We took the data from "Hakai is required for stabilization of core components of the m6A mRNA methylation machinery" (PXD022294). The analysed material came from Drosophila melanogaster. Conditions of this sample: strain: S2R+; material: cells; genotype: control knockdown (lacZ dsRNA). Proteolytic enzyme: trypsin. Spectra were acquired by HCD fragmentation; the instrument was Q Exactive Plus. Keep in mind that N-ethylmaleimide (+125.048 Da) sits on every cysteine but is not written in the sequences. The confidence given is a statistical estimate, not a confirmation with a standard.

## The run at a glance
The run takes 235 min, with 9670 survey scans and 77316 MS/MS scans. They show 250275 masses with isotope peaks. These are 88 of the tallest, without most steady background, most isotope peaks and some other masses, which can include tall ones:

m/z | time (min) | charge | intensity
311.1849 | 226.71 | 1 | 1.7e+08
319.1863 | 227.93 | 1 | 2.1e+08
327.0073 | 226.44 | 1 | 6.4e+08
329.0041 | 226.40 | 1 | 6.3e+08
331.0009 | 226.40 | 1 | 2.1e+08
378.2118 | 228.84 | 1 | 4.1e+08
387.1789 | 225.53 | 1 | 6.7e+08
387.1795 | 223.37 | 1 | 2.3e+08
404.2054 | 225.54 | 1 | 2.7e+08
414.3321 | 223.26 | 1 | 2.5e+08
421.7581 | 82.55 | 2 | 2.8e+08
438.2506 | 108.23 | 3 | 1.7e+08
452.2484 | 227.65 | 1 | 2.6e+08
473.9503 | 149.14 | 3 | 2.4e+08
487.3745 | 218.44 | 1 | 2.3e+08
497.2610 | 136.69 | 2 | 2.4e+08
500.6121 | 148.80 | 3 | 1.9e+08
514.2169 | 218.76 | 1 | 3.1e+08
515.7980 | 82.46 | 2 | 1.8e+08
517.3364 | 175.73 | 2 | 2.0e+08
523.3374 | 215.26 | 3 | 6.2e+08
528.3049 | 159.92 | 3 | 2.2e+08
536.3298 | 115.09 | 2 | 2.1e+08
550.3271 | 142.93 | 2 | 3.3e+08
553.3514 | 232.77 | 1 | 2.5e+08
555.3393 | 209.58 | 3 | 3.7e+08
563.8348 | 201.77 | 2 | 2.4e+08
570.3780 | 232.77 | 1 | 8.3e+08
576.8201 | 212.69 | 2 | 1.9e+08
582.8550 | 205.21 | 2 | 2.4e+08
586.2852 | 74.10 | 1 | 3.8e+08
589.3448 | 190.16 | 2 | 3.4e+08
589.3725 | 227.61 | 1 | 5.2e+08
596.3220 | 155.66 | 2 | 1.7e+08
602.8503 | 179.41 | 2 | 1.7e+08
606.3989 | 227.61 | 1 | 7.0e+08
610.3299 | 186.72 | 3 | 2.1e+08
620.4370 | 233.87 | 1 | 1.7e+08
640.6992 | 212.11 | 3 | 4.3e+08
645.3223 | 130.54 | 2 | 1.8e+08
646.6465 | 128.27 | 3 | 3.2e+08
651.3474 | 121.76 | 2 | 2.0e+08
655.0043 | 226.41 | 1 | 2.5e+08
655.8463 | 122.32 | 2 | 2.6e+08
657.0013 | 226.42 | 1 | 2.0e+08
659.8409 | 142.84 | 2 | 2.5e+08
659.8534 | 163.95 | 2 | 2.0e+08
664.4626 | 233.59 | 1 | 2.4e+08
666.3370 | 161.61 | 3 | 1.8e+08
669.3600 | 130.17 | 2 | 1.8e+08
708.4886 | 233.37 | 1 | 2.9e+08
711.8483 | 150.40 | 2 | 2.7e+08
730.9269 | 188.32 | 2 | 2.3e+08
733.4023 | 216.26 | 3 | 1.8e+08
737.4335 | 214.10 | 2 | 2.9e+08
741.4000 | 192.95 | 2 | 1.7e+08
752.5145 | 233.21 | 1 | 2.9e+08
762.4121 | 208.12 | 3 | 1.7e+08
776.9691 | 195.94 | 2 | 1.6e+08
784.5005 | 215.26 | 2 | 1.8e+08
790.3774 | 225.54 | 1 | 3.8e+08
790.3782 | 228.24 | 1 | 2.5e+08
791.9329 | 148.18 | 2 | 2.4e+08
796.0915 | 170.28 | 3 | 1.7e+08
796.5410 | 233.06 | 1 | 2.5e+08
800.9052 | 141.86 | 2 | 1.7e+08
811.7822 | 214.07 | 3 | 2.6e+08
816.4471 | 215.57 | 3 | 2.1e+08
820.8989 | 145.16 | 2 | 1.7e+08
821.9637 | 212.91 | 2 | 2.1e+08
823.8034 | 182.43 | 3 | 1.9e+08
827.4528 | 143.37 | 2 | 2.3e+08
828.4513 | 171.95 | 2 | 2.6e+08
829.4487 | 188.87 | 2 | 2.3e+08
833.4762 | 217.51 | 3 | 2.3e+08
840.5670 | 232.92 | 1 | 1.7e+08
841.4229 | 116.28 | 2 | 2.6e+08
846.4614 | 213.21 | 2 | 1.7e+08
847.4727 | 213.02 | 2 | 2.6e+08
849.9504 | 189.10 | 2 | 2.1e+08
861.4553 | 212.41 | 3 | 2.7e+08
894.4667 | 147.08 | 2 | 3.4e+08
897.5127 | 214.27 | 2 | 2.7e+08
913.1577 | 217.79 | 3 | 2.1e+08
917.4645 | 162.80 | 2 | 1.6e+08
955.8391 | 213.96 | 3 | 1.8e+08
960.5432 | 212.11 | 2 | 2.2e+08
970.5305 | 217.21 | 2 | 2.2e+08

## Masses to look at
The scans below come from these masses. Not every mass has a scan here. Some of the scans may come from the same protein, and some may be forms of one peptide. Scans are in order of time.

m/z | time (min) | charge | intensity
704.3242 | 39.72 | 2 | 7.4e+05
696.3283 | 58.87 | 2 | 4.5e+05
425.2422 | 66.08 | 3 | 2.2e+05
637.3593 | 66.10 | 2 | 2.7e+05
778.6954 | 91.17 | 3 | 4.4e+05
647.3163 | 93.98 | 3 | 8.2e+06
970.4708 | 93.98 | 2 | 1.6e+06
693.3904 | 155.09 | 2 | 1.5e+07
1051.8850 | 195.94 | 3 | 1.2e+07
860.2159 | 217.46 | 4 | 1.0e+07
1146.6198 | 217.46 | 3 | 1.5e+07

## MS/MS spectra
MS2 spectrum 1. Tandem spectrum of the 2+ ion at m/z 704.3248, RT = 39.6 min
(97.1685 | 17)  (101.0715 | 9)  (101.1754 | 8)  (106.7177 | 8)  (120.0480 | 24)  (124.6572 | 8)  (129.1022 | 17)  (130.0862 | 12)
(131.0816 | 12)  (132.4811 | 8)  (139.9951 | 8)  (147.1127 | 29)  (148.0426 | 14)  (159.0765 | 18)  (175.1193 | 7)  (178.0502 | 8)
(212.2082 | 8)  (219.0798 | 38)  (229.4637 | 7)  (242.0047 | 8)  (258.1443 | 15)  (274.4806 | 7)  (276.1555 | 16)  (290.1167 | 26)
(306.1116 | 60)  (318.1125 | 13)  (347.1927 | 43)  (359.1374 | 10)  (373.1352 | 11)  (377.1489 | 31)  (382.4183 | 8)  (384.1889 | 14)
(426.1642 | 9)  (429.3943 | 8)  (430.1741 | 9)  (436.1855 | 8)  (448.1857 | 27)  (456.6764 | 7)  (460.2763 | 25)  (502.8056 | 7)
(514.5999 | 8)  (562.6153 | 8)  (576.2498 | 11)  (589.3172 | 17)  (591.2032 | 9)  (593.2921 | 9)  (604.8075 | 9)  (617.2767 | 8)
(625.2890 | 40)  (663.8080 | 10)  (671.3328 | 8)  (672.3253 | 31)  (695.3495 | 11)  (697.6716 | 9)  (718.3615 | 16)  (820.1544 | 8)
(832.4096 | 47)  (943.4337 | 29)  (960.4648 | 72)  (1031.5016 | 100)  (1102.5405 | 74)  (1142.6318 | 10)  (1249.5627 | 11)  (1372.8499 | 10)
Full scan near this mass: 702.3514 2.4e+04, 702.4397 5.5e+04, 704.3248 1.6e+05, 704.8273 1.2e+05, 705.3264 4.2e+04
Best hit: SAM[Oxidation]AAQNEELAEK (prob. 0.99)
Source protein: Protein lava lamp (lva, Q8MSS1)
Identified fragments:
y1 147.1127
y2 276.1555
y3 347.1927
y4 460.2763
y5 589.3172
y6 718.3615
y7 832.4096
y8 960.4648
y9 1031.5016
y10 1102.5405
y11 1249.5627
y11++ 625.2890
b2 159.0765
b3 306.1116
b4 377.1489
b5 448.1857
b6 576.2498
y1-H2O 129.1022
y1-NH3 130.0862
y2-H2O 258.1443
y8-NH3 943.4337
y11-CH4SO++ 593.2921
b4-H2O 359.1374
b5-CH4SO 384.1889
b5-H2O 430.1741
a2 131.0816
precursor-CH4SO++ 672.3253
int. AM[Oxidation] 219.0798
int. AM[Oxidation]A 290.1167
int. NEE 373.1352
immonium Q 101.0715

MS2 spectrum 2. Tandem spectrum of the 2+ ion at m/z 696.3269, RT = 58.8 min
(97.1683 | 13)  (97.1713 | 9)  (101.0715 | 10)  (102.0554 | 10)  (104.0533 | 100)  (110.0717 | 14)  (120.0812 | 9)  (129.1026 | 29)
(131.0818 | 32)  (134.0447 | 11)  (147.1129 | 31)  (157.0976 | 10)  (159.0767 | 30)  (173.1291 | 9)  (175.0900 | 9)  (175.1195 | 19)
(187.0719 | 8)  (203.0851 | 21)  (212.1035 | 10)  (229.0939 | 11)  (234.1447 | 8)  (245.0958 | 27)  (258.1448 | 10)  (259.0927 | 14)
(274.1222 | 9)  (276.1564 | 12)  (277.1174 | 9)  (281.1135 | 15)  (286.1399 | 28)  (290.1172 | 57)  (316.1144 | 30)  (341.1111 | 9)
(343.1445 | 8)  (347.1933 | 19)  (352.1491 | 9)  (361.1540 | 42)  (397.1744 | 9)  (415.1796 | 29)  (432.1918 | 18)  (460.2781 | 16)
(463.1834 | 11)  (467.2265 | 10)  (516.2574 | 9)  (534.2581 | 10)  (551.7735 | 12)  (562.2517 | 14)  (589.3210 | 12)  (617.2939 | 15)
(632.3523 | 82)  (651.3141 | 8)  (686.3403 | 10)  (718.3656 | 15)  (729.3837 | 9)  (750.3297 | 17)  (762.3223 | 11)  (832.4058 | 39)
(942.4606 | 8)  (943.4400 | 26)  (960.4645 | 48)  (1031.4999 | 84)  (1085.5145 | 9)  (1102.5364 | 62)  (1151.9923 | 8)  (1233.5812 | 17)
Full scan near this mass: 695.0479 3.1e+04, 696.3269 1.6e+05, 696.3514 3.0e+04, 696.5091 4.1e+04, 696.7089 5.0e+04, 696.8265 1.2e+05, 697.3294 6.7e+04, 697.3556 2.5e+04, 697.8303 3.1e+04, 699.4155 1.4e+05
Relative to scan 1, the neutral mass is about 16.00 Da lighter. Shared peaks include scan 1's y3, y4, y5, y6, y7, y8, y9 and y10. Shifted by that mass, divided by the ion's charge: that scan's b3 to 290.1172, b4 to 361.1540, b5 to 432.1918, y11 to 1233.5812, y11++ to 617.2939.
Best hit: SAMAAQNEELAEK (prob. 0.99)
Source protein: Protein lava lamp (lva, Q8MSS1)
Identified fragments:
y1 147.1129
y2 276.1564
y3 347.1933
y4 460.2781
y5 589.3210
y6 718.3656
y7 832.4058
y8 960.4645
y9 1031.4999
y9++ 516.2574
y10 1102.5364
y10++ 551.7735
y11 1233.5812
y11++ 617.2939
b2 159.0767
b3 290.1172
b4 361.1540
b5 432.1918
y1-H2O 129.1026
y2-H2O 258.1448
y8-H2O 942.4606
y8-NH3 943.4400
y10-NH3 1085.5145
b4-H2O 343.1445
a2 131.0818
int. AM-CO 175.0900
int. AM 203.0851
int. EE 259.0927
int. AMA 274.1222
immonium Q 101.0715
immonium E 102.0554
immonium M 104.0533

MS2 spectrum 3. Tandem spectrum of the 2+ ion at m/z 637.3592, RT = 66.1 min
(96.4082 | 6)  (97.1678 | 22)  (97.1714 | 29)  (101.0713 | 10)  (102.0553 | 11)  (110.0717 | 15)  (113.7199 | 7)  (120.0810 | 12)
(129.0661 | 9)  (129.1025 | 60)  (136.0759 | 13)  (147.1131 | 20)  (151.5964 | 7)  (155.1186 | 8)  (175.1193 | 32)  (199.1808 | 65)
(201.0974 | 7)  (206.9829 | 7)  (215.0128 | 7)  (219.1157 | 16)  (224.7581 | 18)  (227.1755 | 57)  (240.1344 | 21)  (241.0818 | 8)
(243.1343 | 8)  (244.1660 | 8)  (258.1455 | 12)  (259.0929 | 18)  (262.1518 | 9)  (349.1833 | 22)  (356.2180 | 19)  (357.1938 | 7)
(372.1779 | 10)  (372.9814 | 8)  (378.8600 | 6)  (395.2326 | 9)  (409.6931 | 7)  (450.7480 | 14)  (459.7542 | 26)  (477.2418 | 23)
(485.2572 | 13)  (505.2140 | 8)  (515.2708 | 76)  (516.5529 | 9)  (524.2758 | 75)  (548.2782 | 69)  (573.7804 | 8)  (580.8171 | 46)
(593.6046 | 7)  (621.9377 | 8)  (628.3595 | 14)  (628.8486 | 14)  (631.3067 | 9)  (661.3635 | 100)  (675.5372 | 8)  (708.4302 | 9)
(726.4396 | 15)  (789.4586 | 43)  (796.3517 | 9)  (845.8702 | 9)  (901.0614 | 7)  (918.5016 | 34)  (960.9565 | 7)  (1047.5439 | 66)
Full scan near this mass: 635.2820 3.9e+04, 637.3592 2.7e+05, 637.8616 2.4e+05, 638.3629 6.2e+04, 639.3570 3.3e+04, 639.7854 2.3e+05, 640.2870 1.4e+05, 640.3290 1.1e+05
Best hit: LLEEKLAQSSR (prob. 0.99)
Source protein: Protein lava lamp (lva, Q8MSS1)
Identified fragments:
y1 175.1193
y2 262.1518
y3 349.1833
y4 477.2418
y5 548.2782
y6 661.3635
y7 789.4586
y7++ 395.2326
y8 918.5016
y8++ 459.7542
y9 1047.5439
y9++ 524.2758
y10++ 580.8171
b2 227.1755
b3 356.2180
b4 485.2572
b6 726.4396
y8-H2O++ 450.7480
y9-H2O++ 515.2708
b6-H2O 708.4302
a2 199.1808
precursor-H2O++ 628.3595
precursor-NH3++ 628.8486
int. EK-H2O 240.1344
int. EE-H2O 241.0818
int. LE 243.1343
int. EK 258.1455
int. EE 259.0929
int. LEE 372.1779
immonium Q 101.0713
immonium E 102.0553

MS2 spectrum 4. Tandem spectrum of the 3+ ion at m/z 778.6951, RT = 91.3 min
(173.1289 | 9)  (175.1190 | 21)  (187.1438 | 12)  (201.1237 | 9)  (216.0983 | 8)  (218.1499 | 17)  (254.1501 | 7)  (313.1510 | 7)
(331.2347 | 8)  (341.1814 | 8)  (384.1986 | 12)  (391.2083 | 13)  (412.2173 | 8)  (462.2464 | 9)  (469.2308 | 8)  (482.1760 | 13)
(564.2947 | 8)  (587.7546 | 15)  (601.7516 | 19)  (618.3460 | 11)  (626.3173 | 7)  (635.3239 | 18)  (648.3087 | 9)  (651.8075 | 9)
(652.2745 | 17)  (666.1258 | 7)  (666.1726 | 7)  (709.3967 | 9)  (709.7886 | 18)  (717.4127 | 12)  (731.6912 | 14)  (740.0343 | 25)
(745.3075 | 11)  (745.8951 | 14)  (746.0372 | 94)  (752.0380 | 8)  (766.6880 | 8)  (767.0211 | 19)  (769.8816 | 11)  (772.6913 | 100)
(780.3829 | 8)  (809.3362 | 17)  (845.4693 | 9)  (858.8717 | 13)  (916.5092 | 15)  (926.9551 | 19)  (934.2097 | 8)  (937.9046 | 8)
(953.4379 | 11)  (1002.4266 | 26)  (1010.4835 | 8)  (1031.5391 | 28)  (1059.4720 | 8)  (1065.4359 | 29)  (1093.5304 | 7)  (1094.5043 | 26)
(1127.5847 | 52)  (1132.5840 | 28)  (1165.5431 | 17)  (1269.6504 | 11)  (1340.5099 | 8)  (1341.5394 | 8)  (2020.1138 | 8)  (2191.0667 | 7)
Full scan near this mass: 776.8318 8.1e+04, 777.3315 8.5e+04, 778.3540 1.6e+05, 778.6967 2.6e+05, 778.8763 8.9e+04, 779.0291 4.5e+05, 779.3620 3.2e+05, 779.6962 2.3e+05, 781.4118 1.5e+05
Best hit: ASRS[Phospho]PQSEAAHTDAQVSAELAK (prob. 0.80); or AS[Phospho]RSPQSEAAHTDAQVSAELAK (prob. 0.15)
The site of the modification is ambiguous.
Source protein: Protein lava lamp (lva, Q8MSS1)
Identified fragments under the best match:
y2 218.1499
y3 331.2347
y6 618.3460
y7 717.4127
y8 845.4693
y9 916.5092
y10 1031.5391
y11 1132.5840
y12 1269.6504
y12++ 635.3239
y18++ 926.9551
b4 482.1760
b10 1065.4359
b11++ 601.7516
b12++ 652.2745
b13++ 709.7886
b14++ 745.3075
b15++ 809.3362
b16++ 858.8717
b18++ 937.9046
b19++ 1002.4266
y2-NH3 201.1237
y12-H2O++ 626.3173
b4-H3PO4 384.1986
b19-H3PO4++ 953.4379
precursor-H3PO4+++ 746.0372
precursor-H2O+++ 772.6913
int. QS 216.0983
int. PQS 313.1510

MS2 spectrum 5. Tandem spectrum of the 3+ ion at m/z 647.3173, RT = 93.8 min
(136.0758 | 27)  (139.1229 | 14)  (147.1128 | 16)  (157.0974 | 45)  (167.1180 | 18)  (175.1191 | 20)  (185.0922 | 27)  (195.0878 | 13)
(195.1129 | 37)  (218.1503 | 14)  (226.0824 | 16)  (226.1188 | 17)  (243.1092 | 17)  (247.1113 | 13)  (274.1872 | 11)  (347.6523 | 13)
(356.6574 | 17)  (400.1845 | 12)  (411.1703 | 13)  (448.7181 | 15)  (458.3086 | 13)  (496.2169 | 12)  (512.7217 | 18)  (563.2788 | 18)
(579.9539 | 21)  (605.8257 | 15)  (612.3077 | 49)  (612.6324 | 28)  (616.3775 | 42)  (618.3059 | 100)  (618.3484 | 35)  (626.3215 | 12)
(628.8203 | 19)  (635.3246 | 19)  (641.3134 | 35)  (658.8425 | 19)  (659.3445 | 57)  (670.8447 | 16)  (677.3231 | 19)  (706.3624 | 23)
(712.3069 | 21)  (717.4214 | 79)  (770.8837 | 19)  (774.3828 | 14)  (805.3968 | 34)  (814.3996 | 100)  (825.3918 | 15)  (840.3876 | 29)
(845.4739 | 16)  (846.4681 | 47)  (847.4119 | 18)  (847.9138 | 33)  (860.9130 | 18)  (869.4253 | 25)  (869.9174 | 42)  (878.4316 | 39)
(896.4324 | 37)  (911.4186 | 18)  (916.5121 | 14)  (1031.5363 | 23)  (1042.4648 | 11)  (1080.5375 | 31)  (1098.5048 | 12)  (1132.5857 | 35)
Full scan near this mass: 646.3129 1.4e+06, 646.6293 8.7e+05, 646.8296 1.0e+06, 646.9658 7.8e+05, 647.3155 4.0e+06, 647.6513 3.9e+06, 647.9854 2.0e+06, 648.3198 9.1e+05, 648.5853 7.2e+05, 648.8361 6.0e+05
Best hit: SPQSEAAHTDAQVSAELAK (prob. 0.99)
Source protein: Protein lava lamp (lva, Q8MSS1)
Identified fragments:
y1 147.1128
y2 218.1503
y6 618.3484
y7 717.4214
y8 845.4739
y9 916.5121
y10 1031.5363
y11 1132.5857
y12++ 635.3246
y13++ 670.8447
y14++ 706.3624
y15++ 770.8837
y16++ 814.3996
y17++ 878.4316
y18+++ 618.3059
b2 185.0922
b4 400.1845
b10++ 512.7217
y12-H2O++ 626.3215
y16-H2O++ 805.3968
y17-H2O++ 869.4253
y17-NH3++ 869.9174
a2 157.0974
precursor-H2O+++ 641.3134
int. PQ 226.1188

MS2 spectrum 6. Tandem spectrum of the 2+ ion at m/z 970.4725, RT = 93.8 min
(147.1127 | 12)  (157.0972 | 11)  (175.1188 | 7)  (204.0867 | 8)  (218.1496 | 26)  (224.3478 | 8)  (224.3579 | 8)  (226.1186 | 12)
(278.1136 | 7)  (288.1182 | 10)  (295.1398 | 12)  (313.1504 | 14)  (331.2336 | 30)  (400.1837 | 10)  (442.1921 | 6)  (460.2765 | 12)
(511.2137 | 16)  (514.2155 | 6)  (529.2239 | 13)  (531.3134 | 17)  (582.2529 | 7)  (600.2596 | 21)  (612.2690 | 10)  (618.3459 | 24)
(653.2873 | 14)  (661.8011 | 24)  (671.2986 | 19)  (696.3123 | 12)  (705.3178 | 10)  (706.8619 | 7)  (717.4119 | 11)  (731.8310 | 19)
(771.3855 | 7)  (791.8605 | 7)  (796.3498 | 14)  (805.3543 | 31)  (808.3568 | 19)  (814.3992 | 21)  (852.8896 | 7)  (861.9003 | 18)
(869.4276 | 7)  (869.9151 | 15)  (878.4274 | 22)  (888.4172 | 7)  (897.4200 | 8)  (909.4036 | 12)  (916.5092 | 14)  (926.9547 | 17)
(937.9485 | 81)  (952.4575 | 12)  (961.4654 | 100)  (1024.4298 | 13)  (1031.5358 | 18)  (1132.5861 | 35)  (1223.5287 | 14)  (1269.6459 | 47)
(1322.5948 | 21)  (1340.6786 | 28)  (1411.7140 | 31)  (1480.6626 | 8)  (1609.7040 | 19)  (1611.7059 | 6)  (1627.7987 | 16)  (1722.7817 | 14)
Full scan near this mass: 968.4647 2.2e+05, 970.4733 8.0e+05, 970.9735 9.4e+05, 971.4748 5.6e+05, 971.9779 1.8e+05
Same neutral mass as scan 5, at another charge and at about the same time. Shared peaks include that scan's y2, y6, y7, y9, y10, y11, y16++ and y17++.
Best hit: SPQSEAAHTDAQVSAELAK (prob. 0.99)
Source protein: Protein lava lamp (lva, Q8MSS1)
Identified fragments:
y1 147.1127
y2 218.1496
y3 331.2336
y4 460.2765
y5 531.3134
y6 618.3459
y7 717.4119
y9 916.5092
y10 1031.5358
y11 1132.5861
y12 1269.6459
y13 1340.6786
y14 1411.7140
y16 1627.7987
y16++ 814.3992
y17++ 878.4274
y18++ 926.9547
b3 313.1504
b4 400.1837
b5 529.2239
b6 600.2596
b7 671.2986
b8 808.3568
b9 909.4036
b10 1024.4298
b12 1223.5287
b12++ 612.2690
b13 1322.5948
b13++ 661.8011
b14++ 705.3178
b15 1480.6626
b16 1609.7040
b16++ 805.3543
b17 1722.7817
b17++ 861.9003
b18++ 897.4200
y17-H2O++ 869.4276
y17-NH3++ 869.9151
b3-H2O 295.1398
b5-H2O 511.2137
b6-H2O 582.2529
b7-H2O 653.2873
b14-H2O++ 696.3123
b15-H2O++ 731.8310
b16-H2O++ 796.3498
b17-H2O++ 852.8896
b18-H2O++ 888.4172
a2 157.0972
precursor-H2O++ 961.4654
int. PQ 226.1186
int. SEA 288.1182
int. PQSE 442.1921

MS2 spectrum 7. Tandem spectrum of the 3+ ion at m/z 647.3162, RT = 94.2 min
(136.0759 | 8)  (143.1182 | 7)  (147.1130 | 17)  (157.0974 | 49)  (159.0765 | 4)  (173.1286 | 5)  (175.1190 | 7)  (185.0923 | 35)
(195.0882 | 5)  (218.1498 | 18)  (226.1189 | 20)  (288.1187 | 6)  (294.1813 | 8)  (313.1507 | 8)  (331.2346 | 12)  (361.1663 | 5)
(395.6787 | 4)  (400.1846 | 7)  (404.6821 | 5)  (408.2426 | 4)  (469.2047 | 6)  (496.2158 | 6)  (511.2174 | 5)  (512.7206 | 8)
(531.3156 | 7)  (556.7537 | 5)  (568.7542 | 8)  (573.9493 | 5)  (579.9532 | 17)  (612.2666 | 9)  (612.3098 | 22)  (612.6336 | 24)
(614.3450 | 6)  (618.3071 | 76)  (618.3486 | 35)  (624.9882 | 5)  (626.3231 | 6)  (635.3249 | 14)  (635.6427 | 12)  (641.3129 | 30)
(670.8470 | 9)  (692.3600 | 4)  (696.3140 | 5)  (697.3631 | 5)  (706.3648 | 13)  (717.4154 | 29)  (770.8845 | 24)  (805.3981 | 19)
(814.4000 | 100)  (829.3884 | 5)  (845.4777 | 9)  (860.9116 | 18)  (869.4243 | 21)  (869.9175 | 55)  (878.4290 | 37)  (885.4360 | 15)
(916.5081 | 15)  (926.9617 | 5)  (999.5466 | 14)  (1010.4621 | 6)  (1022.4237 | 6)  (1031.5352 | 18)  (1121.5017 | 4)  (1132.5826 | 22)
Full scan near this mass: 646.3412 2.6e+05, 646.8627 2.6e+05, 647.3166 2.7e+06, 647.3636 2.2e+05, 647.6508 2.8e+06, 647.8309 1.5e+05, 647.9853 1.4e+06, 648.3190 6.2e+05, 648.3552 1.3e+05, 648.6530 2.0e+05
The same precursor as scan 5 and at about the same time. Shared peaks include scan 5's y11, y12++, y13++, y14++, y15++, y16++, y17++ and y18+++.
Best hit: SPQSEAAHTDAQVSAELAK (prob. 0.99)
Source protein: Protein lava lamp (lva, Q8MSS1)
Identified fragments:
y1 147.1130
y2 218.1498
y3 331.2346
y5 531.3156
y6 618.3486
y7 717.4154
y8 845.4777
y9 916.5081
y10 1031.5352
y11 1132.5826
y12++ 635.3249
y13++ 670.8470
y14++ 706.3648
y15++ 770.8845
y16++ 814.4000
y17++ 878.4290
y18++ 926.9617
y18+++ 618.3071
b2 185.0923
b3 313.1507
b4 400.1846
b8++ 404.6821
b10++ 512.7206
b12++ 612.2666
y12-H2O++ 626.3231
y14-H2O++ 697.3631
y16-H2O++ 805.3981
y17-H2O++ 869.4243
y17-NH3++ 869.9175
b5-H2O 511.2174
b8-H2O++ 395.6787
b14-H2O++ 696.3140
a2 157.0974
precursor-H2O+++ 641.3129
int. SA 159.0765
int. PQ 226.1189
int. SEA 288.1187

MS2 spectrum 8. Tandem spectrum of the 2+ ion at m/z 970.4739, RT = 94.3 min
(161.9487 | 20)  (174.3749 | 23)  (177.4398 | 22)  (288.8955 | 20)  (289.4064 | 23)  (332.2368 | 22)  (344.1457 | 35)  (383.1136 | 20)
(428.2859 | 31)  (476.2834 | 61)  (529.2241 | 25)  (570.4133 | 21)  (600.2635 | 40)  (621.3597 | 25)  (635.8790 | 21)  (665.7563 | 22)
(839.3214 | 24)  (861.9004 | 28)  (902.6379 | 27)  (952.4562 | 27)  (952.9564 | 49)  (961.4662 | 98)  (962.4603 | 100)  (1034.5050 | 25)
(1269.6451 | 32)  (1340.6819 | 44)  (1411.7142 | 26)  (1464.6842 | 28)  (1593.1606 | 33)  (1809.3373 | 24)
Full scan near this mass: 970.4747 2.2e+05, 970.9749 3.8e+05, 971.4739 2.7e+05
Same precursor as scan 6. Recurring here: scan 6's b5, b6, b17++, y12, y13 and y14.
Best hit: SPQSEAAHTDAQVSAELAK (prob. 0.60)
Source protein: Protein lava lamp (lva, Q8MSS1), if the peptide is right
Identified fragments:
y12 1269.6451
y13 1340.6819
y14 1411.7142
b5 529.2241
b6 600.2635
b17++ 861.9004
precursor-H2O++ 961.4662

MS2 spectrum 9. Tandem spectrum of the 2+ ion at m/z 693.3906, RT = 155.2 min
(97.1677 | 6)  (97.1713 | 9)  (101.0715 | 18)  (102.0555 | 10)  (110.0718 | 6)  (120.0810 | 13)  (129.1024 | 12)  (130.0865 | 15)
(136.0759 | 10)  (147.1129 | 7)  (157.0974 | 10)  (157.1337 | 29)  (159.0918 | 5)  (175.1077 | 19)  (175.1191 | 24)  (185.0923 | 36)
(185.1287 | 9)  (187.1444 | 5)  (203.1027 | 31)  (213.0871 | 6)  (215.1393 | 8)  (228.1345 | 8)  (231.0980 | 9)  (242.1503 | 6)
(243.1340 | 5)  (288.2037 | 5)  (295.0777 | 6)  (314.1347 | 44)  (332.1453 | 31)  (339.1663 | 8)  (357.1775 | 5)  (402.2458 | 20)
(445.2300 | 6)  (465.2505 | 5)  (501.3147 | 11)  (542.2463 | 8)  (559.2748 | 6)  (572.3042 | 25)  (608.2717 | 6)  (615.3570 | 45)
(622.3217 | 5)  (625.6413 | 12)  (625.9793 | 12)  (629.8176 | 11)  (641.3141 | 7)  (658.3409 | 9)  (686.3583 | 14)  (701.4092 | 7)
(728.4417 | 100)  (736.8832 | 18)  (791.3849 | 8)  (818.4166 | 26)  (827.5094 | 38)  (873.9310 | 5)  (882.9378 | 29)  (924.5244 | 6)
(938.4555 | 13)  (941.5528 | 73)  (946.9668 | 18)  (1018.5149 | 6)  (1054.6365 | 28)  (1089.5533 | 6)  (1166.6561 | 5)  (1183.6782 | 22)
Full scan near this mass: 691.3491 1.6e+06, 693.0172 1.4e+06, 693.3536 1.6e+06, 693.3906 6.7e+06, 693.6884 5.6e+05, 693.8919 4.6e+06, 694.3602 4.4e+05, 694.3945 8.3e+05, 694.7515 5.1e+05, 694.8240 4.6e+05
Best hit: TTELNVLNVNLR (prob. 0.99)
Source protein: Protein lava lamp (lva, Q8MSS1)
Identified fragments:
y1 175.1191
y2 288.2037
y3 402.2458
y4 501.3147
y5 615.3570
y6 728.4417
y7 827.5094
y8 941.5528
y9 1054.6365
y10 1183.6782
b2 203.1027
b3 332.1453
b4 445.2300
b5 559.2748
b6 658.3409
y8-NH3 924.5244
y10-NH3 1166.6561
b2-H2O 185.0923
b3-H2O 314.1347
b5-NH3 542.2463
b6-NH3 641.3141
a2 175.1077
int. TE-H2O 213.0871
int. EL-CO 215.1393
int. LN 228.1345
int. TE 231.0980
int. EL 243.1340
int. ELN-H2O 339.1663
int. ELN 357.1775
immonium E 102.0555

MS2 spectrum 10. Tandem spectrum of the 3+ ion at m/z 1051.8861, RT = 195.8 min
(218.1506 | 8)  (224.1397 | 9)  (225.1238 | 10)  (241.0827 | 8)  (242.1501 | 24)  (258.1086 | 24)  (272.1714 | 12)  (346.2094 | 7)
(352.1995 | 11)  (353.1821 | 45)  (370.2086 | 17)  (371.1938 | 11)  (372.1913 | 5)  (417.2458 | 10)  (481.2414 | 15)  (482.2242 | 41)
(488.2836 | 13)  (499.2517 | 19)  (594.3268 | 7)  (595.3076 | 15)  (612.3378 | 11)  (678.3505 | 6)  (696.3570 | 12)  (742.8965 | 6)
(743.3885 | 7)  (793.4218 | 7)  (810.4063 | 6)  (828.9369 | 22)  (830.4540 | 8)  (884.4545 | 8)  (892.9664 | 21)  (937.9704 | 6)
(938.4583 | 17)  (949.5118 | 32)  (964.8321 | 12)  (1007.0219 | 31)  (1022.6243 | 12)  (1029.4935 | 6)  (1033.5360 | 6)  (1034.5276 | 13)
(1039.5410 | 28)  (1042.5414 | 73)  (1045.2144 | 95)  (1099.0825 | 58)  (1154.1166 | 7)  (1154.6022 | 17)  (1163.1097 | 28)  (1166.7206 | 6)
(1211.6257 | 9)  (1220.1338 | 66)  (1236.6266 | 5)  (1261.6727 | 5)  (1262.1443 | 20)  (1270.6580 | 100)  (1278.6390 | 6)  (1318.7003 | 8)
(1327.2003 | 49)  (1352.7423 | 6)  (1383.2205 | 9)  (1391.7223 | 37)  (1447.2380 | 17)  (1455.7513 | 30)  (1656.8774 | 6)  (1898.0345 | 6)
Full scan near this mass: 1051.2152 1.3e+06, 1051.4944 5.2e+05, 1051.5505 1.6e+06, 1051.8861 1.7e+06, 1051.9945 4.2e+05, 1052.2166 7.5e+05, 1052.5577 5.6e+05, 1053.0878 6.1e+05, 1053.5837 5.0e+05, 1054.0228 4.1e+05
Best hit: QLQELTNQLADLQATNEELRQQVAAQAK with an M+2 precursor (prob. 0.99)
Source protein: Protein lava lamp (lva, Q8MSS1)
Identified fragments:
y2 218.1506
y3 346.2094
y4 417.2458
y5 488.2836
y13++ 742.8965
y14++ 793.4218
y15 1656.8774
y15++ 828.9369
y16++ 892.9664
y17++ 949.5118
y18++ 1007.0219
y19++ 1042.5414
y20++ 1099.0825
y21++ 1163.1097
y22++ 1220.1338
y23++ 1270.6580
y24++ 1327.2003
y25++ 1391.7223
y26++ 1455.7513
b2 242.1501
b3 370.2086
b4 499.2517
b5 612.3378
y16-NH3++ 884.4545
y19-H2O++ 1033.5360
y21-H2O++ 1154.1166
y21-NH3++ 1154.6022
y22-NH3++ 1211.6257
y23-NH3++ 1262.1443
y25-NH3++ 1383.2205
y26-NH3++ 1447.2380
b2-H2O 224.1397
b2-NH3 225.1238
b3-H2O 352.1995
b3-NH3 353.1821
b4-H2O 481.2414
b4-NH3 482.2242
b5-H2O 594.3268
b5-NH3 595.3076
b6-NH3 696.3570
b7-NH3 810.4063
b8-NH3 938.4583
b11-H2O 1236.6266
precursor-H2O+++ 1045.2144
int. QE 258.1086
int. LQE 371.1938

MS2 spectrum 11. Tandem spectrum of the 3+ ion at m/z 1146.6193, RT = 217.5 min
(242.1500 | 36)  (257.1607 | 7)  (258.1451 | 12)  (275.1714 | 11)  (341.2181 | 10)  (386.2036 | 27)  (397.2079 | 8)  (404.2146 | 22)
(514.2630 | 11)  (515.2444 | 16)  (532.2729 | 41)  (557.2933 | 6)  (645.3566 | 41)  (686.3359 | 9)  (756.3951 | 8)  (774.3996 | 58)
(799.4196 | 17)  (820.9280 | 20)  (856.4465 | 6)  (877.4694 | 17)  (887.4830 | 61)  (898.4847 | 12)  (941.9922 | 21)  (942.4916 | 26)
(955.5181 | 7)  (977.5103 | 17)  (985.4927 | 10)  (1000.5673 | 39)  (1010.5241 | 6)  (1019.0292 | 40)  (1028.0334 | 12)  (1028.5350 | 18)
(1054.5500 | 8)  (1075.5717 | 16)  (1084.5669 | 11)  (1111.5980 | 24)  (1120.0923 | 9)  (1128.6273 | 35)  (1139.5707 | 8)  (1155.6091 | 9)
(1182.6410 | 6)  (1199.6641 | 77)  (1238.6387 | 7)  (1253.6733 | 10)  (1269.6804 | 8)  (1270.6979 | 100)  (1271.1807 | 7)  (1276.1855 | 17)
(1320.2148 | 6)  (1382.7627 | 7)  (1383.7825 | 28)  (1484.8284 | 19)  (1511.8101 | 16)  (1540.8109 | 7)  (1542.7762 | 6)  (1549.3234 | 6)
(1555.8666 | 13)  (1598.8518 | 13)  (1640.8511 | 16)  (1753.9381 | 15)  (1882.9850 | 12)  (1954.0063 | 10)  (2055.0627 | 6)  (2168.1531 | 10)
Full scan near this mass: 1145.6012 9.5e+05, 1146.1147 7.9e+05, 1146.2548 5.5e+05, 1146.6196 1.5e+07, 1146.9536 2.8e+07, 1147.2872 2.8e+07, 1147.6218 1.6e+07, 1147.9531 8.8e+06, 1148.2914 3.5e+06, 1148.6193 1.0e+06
Best hit: LQVTDEIVSQRLEELEATIAAQLLELQEQK (prob. 0.99)
Source protein: Protein lava lamp (lva, Q8MSS1)
Identified fragments:
y2 275.1714
y3 404.2146
y4 532.2729
y5 645.3566
y6 774.3996
y7 887.4830
y8 1000.5673
y9 1128.6273
y10 1199.6641
y11 1270.6979
y12 1383.7825
y13 1484.8284
y14 1555.8666
y18++ 1028.5350
y23++ 1320.2148
y27++ 1549.3234
y28++ 1598.8518
b2 242.1500
b3 341.2181
b5 557.2933
b6 686.3359
b7 799.4196
b8 898.4847
b11 1269.6804
b12 1382.7627
b13 1511.8101
b14 1640.8511
b14++ 820.9280
b15 1753.9381
b15++ 877.4694
b16 1882.9850
b16++ 941.9922
b17 1954.0063
b17++ 977.5103
b18 2055.0627
b18++ 1028.0334
b19 2168.1531
b19++ 1084.5669
b20++ 1120.0923
b21++ 1155.6091
b23++ 1276.1855
y2-H2O 257.1607
y2-NH3 258.1451
y3-H2O 386.2036
y4-H2O 514.2630
y4-NH3 515.2444
y9-NH3 1111.5980
y10-NH3 1182.6410
y11-NH3 1253.6733
y17-NH3++ 955.5181
y27-NH3++ 1540.8109
b18-H2O++ 1019.0292
b19-H2O++ 1075.5717
b16++ 13C 942.4916

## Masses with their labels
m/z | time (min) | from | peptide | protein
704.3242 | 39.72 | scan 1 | SAM[Oxidation]AAQNEELAEK | lva
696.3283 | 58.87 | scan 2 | SAMAAQNEELAEK | lva
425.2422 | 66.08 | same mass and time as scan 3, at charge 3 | LLEEKLAQSSR | lva
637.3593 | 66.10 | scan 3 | LLEEKLAQSSR | lva
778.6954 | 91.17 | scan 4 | ASRS[Phospho]PQSEAAHTDAQVSAELAK (site uncertain) | lva
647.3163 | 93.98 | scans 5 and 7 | SPQSEAAHTDAQVSAELAK | lva
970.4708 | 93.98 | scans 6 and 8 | SPQSEAAHTDAQVSAELAK | lva
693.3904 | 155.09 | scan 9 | TTELNVLNVNLR | lva
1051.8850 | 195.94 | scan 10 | QLQELTNQLADLQATNEELRQQVAAQAK with an M+2 precursor | lva
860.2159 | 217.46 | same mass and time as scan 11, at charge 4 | LQVTDEIVSQRLEELEATIAAQLLELQEQK | lva
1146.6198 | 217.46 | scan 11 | LQVTDEIVSQRLEELEATIAAQLLELQEQK | lva

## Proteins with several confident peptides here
- Scans 1, 2, 3, 4, 5, 6, 7, 9, 10 and 11: 7 peptides of Protein lava lamp (lva, Q8MSS1). These scans cover residues 351-466 of its 2779 residues. Scan 8 may belong here too.